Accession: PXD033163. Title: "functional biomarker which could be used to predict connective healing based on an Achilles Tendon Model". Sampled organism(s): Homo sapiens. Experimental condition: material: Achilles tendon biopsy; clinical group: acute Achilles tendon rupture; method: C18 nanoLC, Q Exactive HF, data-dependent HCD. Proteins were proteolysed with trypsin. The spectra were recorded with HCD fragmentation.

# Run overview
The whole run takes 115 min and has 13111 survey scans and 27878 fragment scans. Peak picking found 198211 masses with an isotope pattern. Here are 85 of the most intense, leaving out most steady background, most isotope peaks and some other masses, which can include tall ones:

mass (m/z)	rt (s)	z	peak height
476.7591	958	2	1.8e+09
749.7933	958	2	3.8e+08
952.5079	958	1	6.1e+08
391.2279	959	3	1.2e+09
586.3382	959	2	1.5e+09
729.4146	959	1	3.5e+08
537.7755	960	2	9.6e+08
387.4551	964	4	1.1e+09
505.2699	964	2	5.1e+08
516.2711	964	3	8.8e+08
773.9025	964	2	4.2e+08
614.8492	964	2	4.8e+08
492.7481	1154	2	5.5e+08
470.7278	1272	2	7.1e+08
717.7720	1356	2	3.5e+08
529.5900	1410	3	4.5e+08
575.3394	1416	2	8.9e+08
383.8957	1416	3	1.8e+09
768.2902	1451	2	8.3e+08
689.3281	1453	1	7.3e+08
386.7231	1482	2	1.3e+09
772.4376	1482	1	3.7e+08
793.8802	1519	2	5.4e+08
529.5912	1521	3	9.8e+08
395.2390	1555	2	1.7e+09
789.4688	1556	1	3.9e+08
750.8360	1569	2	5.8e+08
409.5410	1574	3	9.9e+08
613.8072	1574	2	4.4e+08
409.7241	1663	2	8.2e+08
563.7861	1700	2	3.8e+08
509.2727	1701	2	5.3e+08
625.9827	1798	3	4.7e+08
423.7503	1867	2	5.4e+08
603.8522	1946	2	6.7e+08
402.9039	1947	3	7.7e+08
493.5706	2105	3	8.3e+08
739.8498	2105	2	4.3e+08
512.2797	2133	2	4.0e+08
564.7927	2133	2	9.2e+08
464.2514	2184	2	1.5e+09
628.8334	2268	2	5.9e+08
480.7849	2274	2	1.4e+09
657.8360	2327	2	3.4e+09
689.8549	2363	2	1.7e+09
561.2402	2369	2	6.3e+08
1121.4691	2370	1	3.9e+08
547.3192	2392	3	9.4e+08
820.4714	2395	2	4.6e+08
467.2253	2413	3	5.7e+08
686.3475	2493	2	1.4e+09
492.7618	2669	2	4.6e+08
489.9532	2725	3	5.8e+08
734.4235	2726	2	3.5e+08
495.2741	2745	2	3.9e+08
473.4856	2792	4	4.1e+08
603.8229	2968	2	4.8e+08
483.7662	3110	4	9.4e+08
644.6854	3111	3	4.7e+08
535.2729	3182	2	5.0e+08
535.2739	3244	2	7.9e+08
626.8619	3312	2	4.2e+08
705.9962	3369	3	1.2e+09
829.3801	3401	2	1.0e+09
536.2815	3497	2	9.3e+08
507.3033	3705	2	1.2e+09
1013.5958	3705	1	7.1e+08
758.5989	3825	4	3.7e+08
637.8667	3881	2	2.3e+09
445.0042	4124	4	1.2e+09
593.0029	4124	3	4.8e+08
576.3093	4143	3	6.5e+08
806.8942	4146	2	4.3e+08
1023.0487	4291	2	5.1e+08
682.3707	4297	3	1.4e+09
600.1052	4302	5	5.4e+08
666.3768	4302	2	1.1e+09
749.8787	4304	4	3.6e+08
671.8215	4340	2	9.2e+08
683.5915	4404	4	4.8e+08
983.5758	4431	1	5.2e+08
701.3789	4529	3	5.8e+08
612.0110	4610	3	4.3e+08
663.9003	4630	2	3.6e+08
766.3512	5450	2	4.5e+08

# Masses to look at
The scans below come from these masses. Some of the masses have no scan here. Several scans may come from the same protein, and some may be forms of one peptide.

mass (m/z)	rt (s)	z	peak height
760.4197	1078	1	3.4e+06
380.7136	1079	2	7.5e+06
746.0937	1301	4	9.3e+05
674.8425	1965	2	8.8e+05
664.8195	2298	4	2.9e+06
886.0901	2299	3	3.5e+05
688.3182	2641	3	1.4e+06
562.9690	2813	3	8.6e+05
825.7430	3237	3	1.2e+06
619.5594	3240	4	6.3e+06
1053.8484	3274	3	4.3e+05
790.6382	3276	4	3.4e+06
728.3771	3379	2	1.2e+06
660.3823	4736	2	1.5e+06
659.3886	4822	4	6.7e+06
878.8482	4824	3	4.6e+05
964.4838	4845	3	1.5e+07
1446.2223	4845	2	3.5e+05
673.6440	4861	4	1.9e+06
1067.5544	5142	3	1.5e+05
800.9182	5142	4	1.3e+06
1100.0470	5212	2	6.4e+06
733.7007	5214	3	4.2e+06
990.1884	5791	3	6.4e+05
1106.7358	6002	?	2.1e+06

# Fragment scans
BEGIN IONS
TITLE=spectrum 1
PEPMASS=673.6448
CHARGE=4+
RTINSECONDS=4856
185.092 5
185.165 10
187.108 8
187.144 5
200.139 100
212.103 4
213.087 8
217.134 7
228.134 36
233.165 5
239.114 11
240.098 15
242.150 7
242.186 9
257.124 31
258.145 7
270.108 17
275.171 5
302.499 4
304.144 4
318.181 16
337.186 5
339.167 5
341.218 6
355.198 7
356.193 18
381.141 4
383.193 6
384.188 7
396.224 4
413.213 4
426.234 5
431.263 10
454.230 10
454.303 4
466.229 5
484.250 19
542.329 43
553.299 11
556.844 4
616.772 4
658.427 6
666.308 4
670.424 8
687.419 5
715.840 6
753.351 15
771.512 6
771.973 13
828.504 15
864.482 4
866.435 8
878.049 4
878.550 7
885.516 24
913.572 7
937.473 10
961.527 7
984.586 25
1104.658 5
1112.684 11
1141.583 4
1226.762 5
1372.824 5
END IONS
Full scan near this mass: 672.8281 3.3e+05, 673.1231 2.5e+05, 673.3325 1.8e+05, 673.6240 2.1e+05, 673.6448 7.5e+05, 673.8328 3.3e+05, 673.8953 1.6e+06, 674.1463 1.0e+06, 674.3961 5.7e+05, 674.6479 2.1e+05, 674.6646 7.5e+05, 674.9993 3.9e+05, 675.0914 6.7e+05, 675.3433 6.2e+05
Interpreted peaks: 275.171 = y(2), 542.329 = y(5), 670.424 = y(6), 885.516 = y(9), 984.586 = y(10), 1112.684 = y(11), 556.844 = y(11)^2+, 1372.824 = y(13), 771.973 = y(15)^2+, 878.049 = y(17)^2+, 913.572 = y(18)^2+, 1104.658 = y(22)^2+, 228.134 = b(2), 356.193 = b(3), 484.250 = b(4), 753.351 = b(7), 866.435 = b(8), 937.473 = b(9), 258.145 = y(2)-NH3, 339.167 = b(3)-NH3, 200.139 = a(2), 185.092 = internal PD-CO, 213.087 = internal PD, 242.150 = internal LQ, 242.186 = internal LK, 257.124 = internal QQ, 270.108 = internal PDG, 318.181 = internal GIF, 341.218 = internal GLAV, 383.193 = internal PDGL, 396.224 = internal PGLQ, 431.263 = internal LGIF, 454.230 = internal PDGLA, 553.299 = internal PDGLAV, 878.550 = y(17)^2+ M+1
Candidates:
* [Carbamidomethyl]-AVQQPDGLAVLGIFLKVGSAKPGLQK - 70%

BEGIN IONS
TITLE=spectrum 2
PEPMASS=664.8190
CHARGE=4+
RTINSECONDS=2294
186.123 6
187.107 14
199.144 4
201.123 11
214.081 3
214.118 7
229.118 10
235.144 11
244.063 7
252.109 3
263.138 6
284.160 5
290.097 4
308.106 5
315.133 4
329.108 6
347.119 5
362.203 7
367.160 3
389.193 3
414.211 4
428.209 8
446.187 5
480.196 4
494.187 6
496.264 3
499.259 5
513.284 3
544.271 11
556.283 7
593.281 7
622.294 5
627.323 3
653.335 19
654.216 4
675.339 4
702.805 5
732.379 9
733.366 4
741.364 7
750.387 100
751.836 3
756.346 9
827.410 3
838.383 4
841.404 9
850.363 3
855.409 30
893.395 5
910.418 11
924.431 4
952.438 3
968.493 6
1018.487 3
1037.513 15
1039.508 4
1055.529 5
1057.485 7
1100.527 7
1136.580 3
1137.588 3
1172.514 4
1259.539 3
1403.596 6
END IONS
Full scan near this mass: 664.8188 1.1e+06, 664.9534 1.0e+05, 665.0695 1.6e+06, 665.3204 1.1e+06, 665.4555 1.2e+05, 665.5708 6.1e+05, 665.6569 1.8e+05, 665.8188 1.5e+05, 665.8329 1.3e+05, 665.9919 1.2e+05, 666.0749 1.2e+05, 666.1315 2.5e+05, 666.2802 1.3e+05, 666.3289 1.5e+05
Interpreted peaks: 362.203 = y(3), 499.259 = y(4), 556.283 = y(5), 653.335 = y(6), 750.387 = y(7), 910.418 = y(8), 1057.485 = y(9), 1172.514 = y(10), 1259.539 = y(11), 1403.596 = y(13), 751.836 = y(14)^2+, 263.138 = b(2), 513.284 = b(4), 627.323 = b(5), 741.364 = b(6), 855.409 = b(7), 428.209 = b(7)^2+, 968.493 = b(8), 1055.529 = b(9), 732.379 = y(7)-H2O, 733.366 = y(7)-NH3, 893.395 = y(8)-NH3, 838.383 = b(7)-NH3, 1037.513 = b(9)-H2O, 1136.580 = b(10)-H2O, 235.144 = a(2), 827.410 = a(7), 187.107 = internal SV, 199.144 = internal VV, 201.123 = internal IS, 252.109 = internal HN, 290.097 = internal SSD, 308.106 = internal FC[Carbamidomethyl], 347.119 = internal GSSD, 389.193 = internal PPGH, 414.211 = internal YLH, 480.196 = internal HNNN, 1137.588 = b(10)-H2O M+1
Candidates:
* VYLHNNNISVVGSSDFC[Carbamidomethyl]PPGHNTK - 99%

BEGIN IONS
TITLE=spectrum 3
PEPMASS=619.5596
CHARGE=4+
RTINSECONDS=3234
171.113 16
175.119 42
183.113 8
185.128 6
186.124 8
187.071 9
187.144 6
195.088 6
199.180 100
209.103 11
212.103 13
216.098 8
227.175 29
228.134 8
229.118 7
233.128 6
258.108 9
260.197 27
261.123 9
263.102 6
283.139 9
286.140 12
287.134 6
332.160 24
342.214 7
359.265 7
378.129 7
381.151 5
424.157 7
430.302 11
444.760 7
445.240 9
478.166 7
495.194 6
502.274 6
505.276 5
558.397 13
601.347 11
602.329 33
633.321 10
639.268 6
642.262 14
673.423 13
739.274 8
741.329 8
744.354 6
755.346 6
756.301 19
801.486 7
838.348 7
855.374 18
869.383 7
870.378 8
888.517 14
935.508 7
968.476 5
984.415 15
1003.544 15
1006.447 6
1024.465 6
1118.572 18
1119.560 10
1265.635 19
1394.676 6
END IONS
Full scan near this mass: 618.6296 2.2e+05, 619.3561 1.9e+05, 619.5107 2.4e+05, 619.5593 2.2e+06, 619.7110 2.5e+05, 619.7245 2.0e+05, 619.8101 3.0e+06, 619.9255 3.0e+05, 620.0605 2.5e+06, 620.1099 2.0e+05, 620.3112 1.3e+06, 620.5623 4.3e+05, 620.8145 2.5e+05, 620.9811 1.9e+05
Interpreted peaks: 260.197 = y(2), 359.265 = y(3), 430.302 = y(4), 558.397 = y(5), 673.423 = y(6), 801.486 = y(7), 888.517 = y(8), 444.760 = y(8)^2+, 1003.544 = y(9), 502.274 = y(9)^2+, 1118.572 = y(10), 1265.635 = y(11), 633.321 = y(11)^2+, 1394.676 = y(12), 227.175 = b(2), 199.180 = a(2), 378.129 = internal FDD, 381.151 = internal N[Deamidated]GHA, 424.157 = internal NN[Deamidated]GH
Candidates:
* ILNN[Deamidated]GHAFNVEFDDSQDKAVLK - 70%
* ILNNGHAFN[Deamidated]VEFDDSQDKAVLK - 15%
* ILN[Deamidated]NGHAFNVEFDDSQDKAVLK - 10%

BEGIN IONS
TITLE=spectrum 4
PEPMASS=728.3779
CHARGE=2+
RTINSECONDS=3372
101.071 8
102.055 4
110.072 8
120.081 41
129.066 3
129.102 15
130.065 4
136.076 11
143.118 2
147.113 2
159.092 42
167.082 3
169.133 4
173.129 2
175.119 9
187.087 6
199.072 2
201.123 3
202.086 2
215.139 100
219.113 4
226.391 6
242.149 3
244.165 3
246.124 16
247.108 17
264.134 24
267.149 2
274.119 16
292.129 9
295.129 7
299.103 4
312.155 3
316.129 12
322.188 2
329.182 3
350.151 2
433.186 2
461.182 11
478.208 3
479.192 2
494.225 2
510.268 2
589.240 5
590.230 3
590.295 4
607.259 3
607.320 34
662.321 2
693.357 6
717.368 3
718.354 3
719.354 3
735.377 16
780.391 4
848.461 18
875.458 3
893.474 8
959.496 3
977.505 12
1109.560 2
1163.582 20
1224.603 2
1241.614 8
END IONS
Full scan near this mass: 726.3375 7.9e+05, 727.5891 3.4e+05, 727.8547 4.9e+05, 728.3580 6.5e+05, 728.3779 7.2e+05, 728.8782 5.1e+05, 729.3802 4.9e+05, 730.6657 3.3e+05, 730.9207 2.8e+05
Interpreted peaks: 215.139 = y(2), 329.182 = y(3), 693.357 = b(7), 780.391 = b(8), 893.474 = b(9), 1241.614 = b(12), 312.155 = y(3)-NH3, 875.458 = b(9)-H2O, 1109.560 = b(11)-H2O, 120.081 = F immonium, 136.076 = Y immonium
Candidates:
* KASYSGVSLFSNPV - 85%

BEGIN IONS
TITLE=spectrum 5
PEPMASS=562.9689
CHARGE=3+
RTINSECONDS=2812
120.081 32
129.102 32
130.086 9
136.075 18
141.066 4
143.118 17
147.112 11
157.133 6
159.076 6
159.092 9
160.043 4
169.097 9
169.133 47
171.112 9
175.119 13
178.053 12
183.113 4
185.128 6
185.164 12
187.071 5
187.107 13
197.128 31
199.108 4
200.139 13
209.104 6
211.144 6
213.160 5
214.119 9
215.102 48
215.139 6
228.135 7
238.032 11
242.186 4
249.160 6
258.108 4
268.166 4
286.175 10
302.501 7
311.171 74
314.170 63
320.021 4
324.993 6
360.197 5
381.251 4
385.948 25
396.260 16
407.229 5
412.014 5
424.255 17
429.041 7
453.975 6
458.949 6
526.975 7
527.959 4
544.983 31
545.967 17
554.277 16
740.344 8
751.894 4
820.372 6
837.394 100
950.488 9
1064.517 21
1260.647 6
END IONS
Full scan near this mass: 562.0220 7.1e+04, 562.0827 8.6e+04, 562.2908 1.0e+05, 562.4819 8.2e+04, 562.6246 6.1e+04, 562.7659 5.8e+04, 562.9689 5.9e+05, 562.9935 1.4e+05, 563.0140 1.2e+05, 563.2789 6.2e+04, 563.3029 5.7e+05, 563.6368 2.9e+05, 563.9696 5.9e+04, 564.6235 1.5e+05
Interpreted peaks: 175.119 = y(1), 360.197 = y(3), 554.277 = y(4), 740.344 = y(6), 837.394 = y(7), 950.488 = y(8), 1064.517 = y(9), 1260.647 = y(11), 215.102 = b(2), 314.170 = b(3), 820.372 = y(7)-NH3, 187.107 = a(2), 286.175 = a(3), 268.166 = internal LPG, 311.171 = internal PVN, 424.255 = internal IPVN
Candidates:
* VDVIPVNLPGEH[Carbamidomethyl]GQR - 75%

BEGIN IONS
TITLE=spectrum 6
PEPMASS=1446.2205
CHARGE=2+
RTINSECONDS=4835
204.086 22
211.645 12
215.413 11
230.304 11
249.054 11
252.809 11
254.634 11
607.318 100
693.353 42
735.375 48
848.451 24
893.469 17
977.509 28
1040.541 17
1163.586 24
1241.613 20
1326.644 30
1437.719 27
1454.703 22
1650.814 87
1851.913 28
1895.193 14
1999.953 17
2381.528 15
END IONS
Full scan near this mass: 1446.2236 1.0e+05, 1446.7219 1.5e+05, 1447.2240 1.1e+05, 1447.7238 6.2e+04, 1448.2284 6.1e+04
Compared with scan 4, the neutral mass is about 1435.69 Da heavier. The peaks in common include scan 4's b(7), b(9) and b(12). Moved by the same mass: scan 4's y(2) to 1650.814 (y(13) here).
Interpreted peaks: 607.318 = y(5), 735.375 = y(6), 848.451 = y(7), 977.509 = y(8), 1163.586 = y(9), 1326.644 = y(10), 1454.703 = y(11), 1650.814 = y(13), 1851.913 = y(15), 693.353 = b(7), 893.469 = b(9), 1040.541 = b(10), 1241.613 = b(12), 1437.719 = b(14)
Candidates:
* KASYSGVSLFSNPVQYWEIQPSTFR - 90%

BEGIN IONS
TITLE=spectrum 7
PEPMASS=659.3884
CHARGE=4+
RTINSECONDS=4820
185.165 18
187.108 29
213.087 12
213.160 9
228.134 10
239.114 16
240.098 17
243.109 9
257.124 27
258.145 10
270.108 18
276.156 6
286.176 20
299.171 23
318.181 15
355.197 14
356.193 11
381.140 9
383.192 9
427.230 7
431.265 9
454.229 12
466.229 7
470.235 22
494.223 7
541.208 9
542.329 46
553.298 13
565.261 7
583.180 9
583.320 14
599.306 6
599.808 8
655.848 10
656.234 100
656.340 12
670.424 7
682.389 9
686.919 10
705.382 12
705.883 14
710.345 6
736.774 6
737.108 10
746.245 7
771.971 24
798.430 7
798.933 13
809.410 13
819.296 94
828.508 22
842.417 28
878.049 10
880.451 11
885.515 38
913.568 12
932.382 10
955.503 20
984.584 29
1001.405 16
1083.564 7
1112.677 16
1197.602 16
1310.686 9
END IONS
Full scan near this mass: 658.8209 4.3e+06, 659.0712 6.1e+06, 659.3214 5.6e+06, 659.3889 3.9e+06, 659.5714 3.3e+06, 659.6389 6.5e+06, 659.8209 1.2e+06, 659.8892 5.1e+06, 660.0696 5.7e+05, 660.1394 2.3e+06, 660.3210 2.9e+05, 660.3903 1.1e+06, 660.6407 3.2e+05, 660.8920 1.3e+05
Interpreted peaks: 542.329 = y(5), 670.424 = y(6), 885.515 = y(9), 984.584 = y(10), 1112.677 = y(11), 686.919 = y(13)^2+, 771.971 = y(15)^2+, 878.049 = y(17)^2+, 913.568 = y(18)^2+, 736.774 = y(22)^3+, 299.171 = b(3), 427.230 = b(4), 809.410 = b(8), 880.451 = b(9), 258.145 = y(2)-NH3, 270.108 = internal PDG, 318.181 = internal GIF, 356.193 = internal VQQ, 383.192 = internal PDGL, 431.265 = internal LGIF, 454.229 = internal PDGLA, 553.298 = internal PDGLAV, 737.108 = y(22)^3+ M+1
Candidates:
* AVQQPDGLAVLGIFLKVGSAKPGLQK - 90%

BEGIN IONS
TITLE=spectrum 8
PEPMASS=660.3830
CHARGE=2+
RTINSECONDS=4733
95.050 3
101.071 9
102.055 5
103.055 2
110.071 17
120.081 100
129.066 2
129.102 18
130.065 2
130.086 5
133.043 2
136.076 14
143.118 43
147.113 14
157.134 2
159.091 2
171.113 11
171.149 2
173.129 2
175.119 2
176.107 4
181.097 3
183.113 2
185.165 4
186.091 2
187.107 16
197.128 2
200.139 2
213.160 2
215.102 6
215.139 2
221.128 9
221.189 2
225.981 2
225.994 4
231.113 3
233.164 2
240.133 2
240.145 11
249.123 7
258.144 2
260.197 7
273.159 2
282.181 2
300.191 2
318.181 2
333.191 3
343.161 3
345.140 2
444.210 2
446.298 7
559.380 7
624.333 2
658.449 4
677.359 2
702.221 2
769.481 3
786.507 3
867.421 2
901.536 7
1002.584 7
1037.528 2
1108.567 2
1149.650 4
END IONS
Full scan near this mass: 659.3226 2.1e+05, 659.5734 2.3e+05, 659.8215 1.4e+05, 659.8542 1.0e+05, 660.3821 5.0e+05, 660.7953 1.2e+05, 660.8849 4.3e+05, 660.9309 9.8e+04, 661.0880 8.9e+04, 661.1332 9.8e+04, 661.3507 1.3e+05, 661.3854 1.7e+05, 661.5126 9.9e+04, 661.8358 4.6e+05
Interpreted peaks: 147.113 = y(1), 260.197 = y(2), 446.298 = y(4), 559.380 = y(5), 658.449 = y(6), 786.507 = y(7), 901.536 = y(8), 1002.584 = y(9), 1149.650 = y(10), 171.113 = b(2), 318.181 = b(3), 129.102 = y(1)-H2O, 130.086 = y(1)-NH3, 769.481 = y(7)-NH3, 143.118 = a(2), 185.165 = internal VL-CO, 187.107 = internal SV, 213.160 = internal VL, 221.128 = internal FT-CO, 231.113 = internal FT-H2O, 249.123 = internal FT, 282.181 = internal VLS-H2O, 300.191 = internal VLS, 343.161 = internal DQV, 345.140 = internal TDQ, 444.210 = internal TDQV, 101.071 = Q immonium, 120.081 = F immonium
Candidates:
* GIFTDQVLSVLK - 99%

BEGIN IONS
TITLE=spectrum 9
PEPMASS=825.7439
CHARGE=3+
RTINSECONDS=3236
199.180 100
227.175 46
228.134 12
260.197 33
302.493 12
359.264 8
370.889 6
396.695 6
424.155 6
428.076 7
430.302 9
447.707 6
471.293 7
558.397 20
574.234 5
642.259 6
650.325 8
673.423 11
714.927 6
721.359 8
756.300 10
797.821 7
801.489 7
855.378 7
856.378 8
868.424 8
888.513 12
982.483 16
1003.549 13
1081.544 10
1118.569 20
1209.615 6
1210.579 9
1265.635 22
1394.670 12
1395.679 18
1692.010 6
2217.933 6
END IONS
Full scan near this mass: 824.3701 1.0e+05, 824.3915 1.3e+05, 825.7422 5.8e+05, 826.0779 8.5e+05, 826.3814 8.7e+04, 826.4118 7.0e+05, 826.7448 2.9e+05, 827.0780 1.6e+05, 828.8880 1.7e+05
Interpreted peaks: 260.197 = y(2), 359.264 = y(3), 430.302 = y(4), 558.397 = y(5), 673.423 = y(6), 801.489 = y(7), 888.513 = y(8), 1003.549 = y(9), 1118.569 = y(10), 1265.635 = y(11), 1394.670 = y(12), 227.175 = b(2), 650.325 = b(6), 721.359 = b(7), 868.424 = b(8), 982.483 = b(9), 1081.544 = b(10), 1210.579 = b(11), 199.180 = a(2), 228.134 = internal LN, 424.155 = internal NN[Deamidated]GH, 1395.679 = y(12) M+1
Candidates:
* ILNN[Deamidated]GHAFNVEFDDSQDKAVLK - 85%
* ILN[Deamidated]NGHAFNVEFDDSQDKAVLK - 15%

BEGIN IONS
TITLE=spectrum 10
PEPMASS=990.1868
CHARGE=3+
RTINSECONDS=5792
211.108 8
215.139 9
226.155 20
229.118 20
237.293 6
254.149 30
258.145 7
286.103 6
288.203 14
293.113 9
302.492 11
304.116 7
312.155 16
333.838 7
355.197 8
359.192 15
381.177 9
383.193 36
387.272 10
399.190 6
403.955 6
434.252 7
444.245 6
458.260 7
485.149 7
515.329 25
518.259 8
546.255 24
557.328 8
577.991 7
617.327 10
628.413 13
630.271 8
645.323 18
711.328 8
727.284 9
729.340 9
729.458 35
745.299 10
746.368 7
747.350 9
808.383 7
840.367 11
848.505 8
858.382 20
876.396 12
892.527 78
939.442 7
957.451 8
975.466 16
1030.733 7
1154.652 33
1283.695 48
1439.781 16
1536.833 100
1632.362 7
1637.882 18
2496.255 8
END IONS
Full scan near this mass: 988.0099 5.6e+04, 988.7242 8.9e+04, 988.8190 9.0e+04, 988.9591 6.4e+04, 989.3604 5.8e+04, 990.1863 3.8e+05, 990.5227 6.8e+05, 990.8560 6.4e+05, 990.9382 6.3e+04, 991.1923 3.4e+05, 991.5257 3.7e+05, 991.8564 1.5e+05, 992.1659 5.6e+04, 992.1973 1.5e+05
Interpreted peaks: 288.203 = y(2), 387.272 = y(3), 515.329 = y(4), 628.413 = y(5), 729.458 = y(6), 892.527 = y(7), 1154.652 = y(9), 1283.695 = y(10), 1439.781 = y(12), 1536.833 = y(13), 1637.882 = y(14), 229.118 = b(2), 876.396 = b(9), 975.466 = b(10), 211.108 = b(2)-H2O, 312.155 = b(3)-H2O, 399.190 = b(4)-H2O, 745.299 = b(8)-H2O, 858.382 = b(9)-H2O, 957.451 = b(10)-H2O, 215.139 = internal LT, 254.149 = internal PGV, 258.145 = internal GSI, 286.103 = internal TSD-H2O, 293.113 = internal EY, 304.116 = internal TSD, 355.197 = internal TPGV, 359.192 = internal SGLT, 383.193 = internal PGVE, 546.255 = internal PGVEY, 645.323 = internal PGVEYV
Candidates:
* EVTSDSGSIVVSGLTPGVEYVYTIQVLR - 99%

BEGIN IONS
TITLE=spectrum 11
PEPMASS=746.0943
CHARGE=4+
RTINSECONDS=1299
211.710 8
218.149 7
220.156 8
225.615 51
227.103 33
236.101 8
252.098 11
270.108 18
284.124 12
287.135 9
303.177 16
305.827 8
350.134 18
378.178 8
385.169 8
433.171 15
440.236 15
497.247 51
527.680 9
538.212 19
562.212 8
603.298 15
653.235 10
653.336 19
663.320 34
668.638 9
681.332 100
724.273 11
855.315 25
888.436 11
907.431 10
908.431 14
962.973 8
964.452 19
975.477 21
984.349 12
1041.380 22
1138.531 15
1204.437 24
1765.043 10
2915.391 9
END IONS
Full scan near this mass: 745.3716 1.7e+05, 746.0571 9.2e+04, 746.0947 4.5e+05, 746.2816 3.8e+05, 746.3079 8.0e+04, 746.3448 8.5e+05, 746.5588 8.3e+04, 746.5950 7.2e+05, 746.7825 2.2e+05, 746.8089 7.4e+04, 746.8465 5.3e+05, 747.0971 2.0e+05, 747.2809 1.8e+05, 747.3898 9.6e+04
Interpreted peaks: 303.177 = y(2), 440.236 = y(3), 603.298 = y(4), 888.436 = y(6), 975.477 = y(7), 1138.531 = y(8), 497.247 = b(5), 681.332 = b(7), 907.431 = b(9), 964.452 = b(10), 663.320 = b(7)-H2O, 653.336 = a(7), 227.103 = internal EP, 284.124 = internal GEP, 287.135 = internal TGQ, 385.169 = internal PEGT
Candidates:
* RPGGEPSPEGTTGQSYNQYSQR[Deamidated]YHQR - 85%

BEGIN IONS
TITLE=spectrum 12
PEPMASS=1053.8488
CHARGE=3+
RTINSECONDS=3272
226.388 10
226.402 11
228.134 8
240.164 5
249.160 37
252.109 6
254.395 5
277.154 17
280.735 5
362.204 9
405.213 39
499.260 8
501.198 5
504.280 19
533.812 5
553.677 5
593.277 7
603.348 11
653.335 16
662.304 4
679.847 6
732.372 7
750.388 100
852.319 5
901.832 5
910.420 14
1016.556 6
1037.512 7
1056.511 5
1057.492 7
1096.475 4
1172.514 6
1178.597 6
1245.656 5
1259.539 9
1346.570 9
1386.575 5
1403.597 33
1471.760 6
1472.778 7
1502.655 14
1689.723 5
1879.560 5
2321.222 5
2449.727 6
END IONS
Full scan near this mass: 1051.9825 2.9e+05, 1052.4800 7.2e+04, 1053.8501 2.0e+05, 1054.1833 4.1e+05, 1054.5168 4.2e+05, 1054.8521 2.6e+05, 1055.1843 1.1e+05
Against scan 2, the neutral mass is about 503.28 Da heavier. Recurring here: scan 2's y(4), y(6), y(7), y(8), y(9), y(10), y(11) and y(13). Moved by the same mass, divided by the ion's charge: that scan's b(4) to 1016.556 (b(8) here), b(7)^2+ to 679.847 (b(11)^2+ here), b(8) to 1471.760 (b(12) here).
Interpreted peaks: 362.204 = y(3), 499.260 = y(4), 653.335 = y(6), 750.388 = y(7), 910.420 = y(8), 1057.492 = y(9), 1172.514 = y(10), 1259.539 = y(11), 1346.570 = y(12), 1403.597 = y(13), 1502.655 = y(14), 277.154 = b(2), 405.213 = b(3), 504.280 = b(4), 603.348 = b(5), 1016.556 = b(8), 679.847 = b(11)^2+, 1471.760 = b(12), 732.372 = y(7)-H2O, 1386.575 = y(13)-NH3, 249.160 = a(2), 228.134 = internal QV, 252.109 = internal HN
Candidates:
* YIQVVYLHNNNISVVGSSDFC[Carbamidomethyl]PPGHNTK - 99%

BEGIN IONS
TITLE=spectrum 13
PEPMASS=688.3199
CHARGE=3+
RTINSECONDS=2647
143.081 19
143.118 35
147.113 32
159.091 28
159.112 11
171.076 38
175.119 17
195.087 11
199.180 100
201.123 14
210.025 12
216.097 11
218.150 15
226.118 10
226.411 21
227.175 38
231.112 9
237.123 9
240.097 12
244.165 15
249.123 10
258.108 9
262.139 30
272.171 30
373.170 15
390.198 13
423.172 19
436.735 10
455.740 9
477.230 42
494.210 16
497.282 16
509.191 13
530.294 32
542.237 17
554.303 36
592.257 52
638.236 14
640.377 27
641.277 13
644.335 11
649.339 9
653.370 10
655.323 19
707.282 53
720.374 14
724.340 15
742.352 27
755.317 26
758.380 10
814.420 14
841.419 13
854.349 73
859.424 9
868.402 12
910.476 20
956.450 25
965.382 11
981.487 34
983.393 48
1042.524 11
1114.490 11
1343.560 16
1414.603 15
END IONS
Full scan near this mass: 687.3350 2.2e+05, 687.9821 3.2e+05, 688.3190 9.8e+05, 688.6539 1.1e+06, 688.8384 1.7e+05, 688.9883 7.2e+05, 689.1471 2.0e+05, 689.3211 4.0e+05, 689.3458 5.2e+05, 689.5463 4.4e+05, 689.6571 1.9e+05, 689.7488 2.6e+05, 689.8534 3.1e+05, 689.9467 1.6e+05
Interpreted peaks: 147.113 = y(1), 262.139 = y(2), 390.198 = y(3), 477.230 = y(4), 592.257 = y(5), 707.282 = y(6), 854.349 = y(7), 983.393 = y(8), 1343.560 = y(11), 1414.603 = y(12), 227.175 = b(2), 649.339 = b(6), 720.374 = b(7), 981.487 = b(9), 373.170 = y(3)-NH3, 965.382 = y(8)-H2O, 199.180 = a(2), 195.087 = internal GH, 216.097 = internal SQ, 423.172 = internal NNGH
Candidates:
* ILNNGHAFNVEFDDSQDK - 99%

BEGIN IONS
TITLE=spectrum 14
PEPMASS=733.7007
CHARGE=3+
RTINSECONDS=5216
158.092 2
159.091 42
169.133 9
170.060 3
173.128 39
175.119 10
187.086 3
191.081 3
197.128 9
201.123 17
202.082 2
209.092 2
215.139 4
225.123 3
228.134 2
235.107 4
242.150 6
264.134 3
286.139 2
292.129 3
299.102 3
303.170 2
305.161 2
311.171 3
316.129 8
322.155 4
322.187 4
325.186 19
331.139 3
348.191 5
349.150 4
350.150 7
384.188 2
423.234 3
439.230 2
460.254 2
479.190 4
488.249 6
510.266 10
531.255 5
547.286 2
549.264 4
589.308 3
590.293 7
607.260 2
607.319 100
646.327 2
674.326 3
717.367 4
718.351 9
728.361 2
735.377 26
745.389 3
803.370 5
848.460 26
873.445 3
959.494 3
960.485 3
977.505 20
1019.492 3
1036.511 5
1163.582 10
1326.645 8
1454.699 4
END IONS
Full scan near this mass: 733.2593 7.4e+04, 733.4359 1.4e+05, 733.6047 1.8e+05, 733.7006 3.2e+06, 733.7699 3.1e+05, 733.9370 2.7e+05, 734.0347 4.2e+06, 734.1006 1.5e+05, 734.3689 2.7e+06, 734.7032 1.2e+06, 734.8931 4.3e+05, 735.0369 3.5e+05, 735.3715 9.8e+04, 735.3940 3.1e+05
Relative to scan 6, this peptide measures about 692.35 Da lighter. The peaks in common include scan 6's y(5), y(6), y(7), y(8), y(9), y(10) and y(11). Shifted by that mass: that scan's b(9) to 201.123 (b(2) here), b(10) to 348.191 (b(3) here), b(12) to 549.264 (b(5) here), b(14) to 745.389 (b(7) here).
Interpreted peaks: 175.119 = y(1), 322.187 = y(2), 423.234 = y(3), 510.266 = y(4), 607.319 = y(5), 735.377 = y(6), 848.460 = y(7), 977.505 = y(8), 1163.582 = y(9), 1326.645 = y(10), 1454.699 = y(11), 201.123 = b(2), 348.191 = b(3), 549.264 = b(5), 745.389 = b(7), 873.445 = b(8), 1036.511 = b(9), 158.092 = y(1)-NH3, 305.161 = y(2)-NH3, 589.308 = y(5)-H2O, 590.293 = y(5)-NH3, 717.367 = y(6)-H2O, 718.351 = y(6)-NH3, 959.494 = y(8)-H2O, 960.485 = y(8)-NH3, 531.255 = b(5)-H2O, 728.361 = b(7)-NH3, 173.128 = a(2), 169.133 = internal PV-CO, 197.128 = internal PV, 202.082 = internal SN, 228.134 = internal VQ, 235.107 = internal FS, 242.150 = internal IQ, 264.134 = internal QY-CO, 286.139 = internal PST, 292.129 = internal QY, 311.171 = internal NPV, 316.129 = internal WE, 322.155 = internal YW-CO, 325.186 = internal PVQ, 331.139 = internal FSN-H2O, 349.150 = internal FSN, 350.150 = internal YW, 439.230 = internal NPVQ, 479.190 = internal YWE, 488.249 = internal PVQY, 674.326 = internal PVQYW, 803.370 = internal PVQYWE, 159.091 = W immonium
Candidates:
* SLFSNPVQYWEIQPSTFR - 99%

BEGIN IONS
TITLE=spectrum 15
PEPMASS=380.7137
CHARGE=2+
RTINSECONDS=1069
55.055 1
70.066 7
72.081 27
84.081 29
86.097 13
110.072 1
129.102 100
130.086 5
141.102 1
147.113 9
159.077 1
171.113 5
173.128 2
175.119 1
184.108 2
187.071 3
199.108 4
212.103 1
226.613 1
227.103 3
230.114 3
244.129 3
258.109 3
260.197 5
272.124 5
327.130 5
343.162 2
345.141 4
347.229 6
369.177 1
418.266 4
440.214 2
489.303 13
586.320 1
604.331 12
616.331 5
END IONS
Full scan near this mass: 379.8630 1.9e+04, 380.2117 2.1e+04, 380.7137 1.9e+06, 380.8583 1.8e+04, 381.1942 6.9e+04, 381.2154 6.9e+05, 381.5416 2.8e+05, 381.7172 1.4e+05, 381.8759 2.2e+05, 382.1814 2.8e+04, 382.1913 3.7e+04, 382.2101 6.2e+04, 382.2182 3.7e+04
Interpreted peaks: 147.113 = y(1), 260.197 = y(2), 347.229 = y(3), 418.266 = y(4), 489.303 = y(5), 604.331 = y(6), 272.124 = b(2), 343.162 = b(3), 130.086 = y(1)-NH3, 586.320 = y(6)-H2O, 129.102 = a(1), 244.129 = a(2), 159.077 = internal AS, 187.071 = internal DA, 212.103 = internal AAS-H2O, 230.114 = internal AAS, 258.109 = internal DAA, 345.141 = internal DAAS, 72.081 = V immonium, 84.081 = K-NH3 immonium, 86.097 = L/I immonium
Candidates:
* [Carbamidomethyl]-VDAASLK - 85%

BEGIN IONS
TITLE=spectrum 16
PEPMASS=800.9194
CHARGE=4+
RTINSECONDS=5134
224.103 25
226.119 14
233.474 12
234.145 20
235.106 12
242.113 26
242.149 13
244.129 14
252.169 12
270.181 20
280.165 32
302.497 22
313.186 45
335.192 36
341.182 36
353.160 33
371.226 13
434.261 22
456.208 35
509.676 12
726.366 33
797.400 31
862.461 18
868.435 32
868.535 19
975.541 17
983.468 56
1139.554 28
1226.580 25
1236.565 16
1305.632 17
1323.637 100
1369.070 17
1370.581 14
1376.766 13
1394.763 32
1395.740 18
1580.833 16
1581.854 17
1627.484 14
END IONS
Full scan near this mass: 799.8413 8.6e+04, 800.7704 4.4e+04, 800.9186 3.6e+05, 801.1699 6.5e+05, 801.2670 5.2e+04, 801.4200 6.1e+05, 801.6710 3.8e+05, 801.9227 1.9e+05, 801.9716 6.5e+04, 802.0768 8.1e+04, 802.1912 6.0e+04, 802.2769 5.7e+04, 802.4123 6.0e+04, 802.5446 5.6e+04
Interpreted peaks: 234.145 = y(2), 335.192 = y(3), 434.261 = y(4), 726.366 = y(6), 797.400 = y(7), 868.435 = y(8), 983.468 = y(9), 1139.554 = y(11), 1226.580 = y(12), 1323.637 = y(13), 371.226 = b(3), 1394.763 = b(12), 1580.833 = b(13), 1305.632 = y(13)-H2O, 1376.766 = b(12)-H2O, 224.103 = internal PSG-H2O, 226.119 = internal SGV-H2O, 235.106 = internal SF, 242.113 = internal PSG, 244.129 = internal SGV, 341.182 = internal PSGV, 456.208 = internal PSGVD
Candidates:
* KLEPELHLISSFWPSLPSGVDAAYEVTSK - 90%

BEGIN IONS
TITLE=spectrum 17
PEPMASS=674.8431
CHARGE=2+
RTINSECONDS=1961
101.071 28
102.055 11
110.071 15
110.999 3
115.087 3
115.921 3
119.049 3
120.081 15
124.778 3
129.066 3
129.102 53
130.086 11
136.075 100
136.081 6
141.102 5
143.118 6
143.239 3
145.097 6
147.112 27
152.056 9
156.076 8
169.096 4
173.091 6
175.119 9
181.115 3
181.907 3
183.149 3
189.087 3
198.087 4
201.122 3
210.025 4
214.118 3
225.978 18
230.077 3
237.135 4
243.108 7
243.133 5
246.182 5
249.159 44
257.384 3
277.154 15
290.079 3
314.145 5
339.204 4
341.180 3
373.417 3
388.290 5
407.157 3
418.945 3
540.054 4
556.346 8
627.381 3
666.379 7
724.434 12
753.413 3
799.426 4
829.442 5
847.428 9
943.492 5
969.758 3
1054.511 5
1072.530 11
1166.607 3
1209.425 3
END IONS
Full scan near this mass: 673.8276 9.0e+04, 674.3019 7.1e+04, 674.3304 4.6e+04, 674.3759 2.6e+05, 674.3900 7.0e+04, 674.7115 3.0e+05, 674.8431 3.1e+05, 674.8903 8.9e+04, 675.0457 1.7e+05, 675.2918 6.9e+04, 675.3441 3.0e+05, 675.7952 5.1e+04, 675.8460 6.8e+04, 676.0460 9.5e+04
Interpreted peaks: 147.112 = y(1), 388.290 = y(3), 666.379 = y(5), 829.442 = y(6), 943.492 = y(7), 1072.530 = y(8), 277.154 = b(2), 129.102 = y(1)-H2O, 130.086 = y(1)-NH3, 1054.511 = y(8)-H2O, 249.159 = a(2), 243.133 = internal LE, 407.157 = internal ENY, 102.055 = E immonium, 136.075 = Y immonium
Candidates:
* YLENYYDLKK - 99%

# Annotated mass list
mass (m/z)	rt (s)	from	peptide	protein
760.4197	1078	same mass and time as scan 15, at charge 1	[Carbamidomethyl]-VDAASLK	DCN
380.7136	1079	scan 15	[Carbamidomethyl]-VDAASLK	DCN
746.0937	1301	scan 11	RPGGEPSPEGTTGQSYNQYSQR[Deamidated]YHQR	FN1
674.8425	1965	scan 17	YLENYYDLKK	MMP3
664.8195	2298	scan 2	VYLHNNNISVVGSSDFC[Carbamidomethyl]PPGHNTK	DCN
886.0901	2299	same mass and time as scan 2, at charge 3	VYLHNNNISVVGSSDFC[Carbamidomethyl]PPGHNTK	DCN
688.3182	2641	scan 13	ILNNGHAFNVEFDDSQDK	CA2
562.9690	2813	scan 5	VDVIPVNLPGEH[Carbamidomethyl]GQR (uncertain)	FN1, if the peptide is right
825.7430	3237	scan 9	ILNN[Deamidated]GHAFNVEFDDSQDKAVLK (site uncertain)	CA2
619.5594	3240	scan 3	ILNN[Deamidated]GHAFNVEFDDSQDKAVLK (site uncertain)	CA2
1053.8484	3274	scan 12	YIQVVYLHNNNISVVGSSDFC[Carbamidomethyl]PPGHNTK	DCN
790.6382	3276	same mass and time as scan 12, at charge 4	YIQVVYLHNNNISVVGSSDFC[Carbamidomethyl]PPGHNTK	DCN
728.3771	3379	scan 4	KASYSGVSLFSNPV	DCN
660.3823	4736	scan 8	GIFTDQVLSVLK	APOC2
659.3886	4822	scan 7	AVQQPDGLAVLGIFLKVGSAKPGLQK	CA2
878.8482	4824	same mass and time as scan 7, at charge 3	AVQQPDGLAVLGIFLKVGSAKPGLQK	CA2
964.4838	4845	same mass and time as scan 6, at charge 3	KASYSGVSLFSNPVQYWEIQPSTFR	DCN
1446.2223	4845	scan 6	KASYSGVSLFSNPVQYWEIQPSTFR	DCN
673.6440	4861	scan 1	[Carbamidomethyl]-AVQQPDGLAVLGIFLKVGSAKPGLQK (uncertain)	CA2, if the peptide is right
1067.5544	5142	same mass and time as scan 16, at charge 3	KLEPELHLISSFWPSLPSGVDAAYEVTSK	MMP3
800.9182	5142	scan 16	KLEPELHLISSFWPSLPSGVDAAYEVTSK	MMP3
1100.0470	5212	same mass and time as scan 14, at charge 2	SLFSNPVQYWEIQPSTFR	DCN
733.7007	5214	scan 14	SLFSNPVQYWEIQPSTFR	DCN
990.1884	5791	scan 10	EVTSDSGSIVVSGLTPGVEYVYTIQVLR	FN1
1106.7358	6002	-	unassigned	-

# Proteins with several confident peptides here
- Scans 2, 4, 6, 12, 14 and 15: 6 peptides of Decorin (DCN, P07585). These scans cover residues 236-242 and 293-345 of its 359 residues.
- Scans 3, 7, 9 and 13: 3 peptides of Carbonic anhydrase 2 (CA2, P00918). These scans cover residues 59-80 and 133-158 of its 260 residues. Scan 1 may belong here too.
- Scans 10 and 11: 2 peptides of Fibronectin (FN1, P02751). These scans cover residues 1130-1157 and 2426-2451 of its 2477 residues. Scan 5 may belong here too.
- Scans 16 and 17: 2 peptides of Stromelysin-1 (MMP3, P08254). These scans cover residues 37-46 and 321-349 of its 477 residues.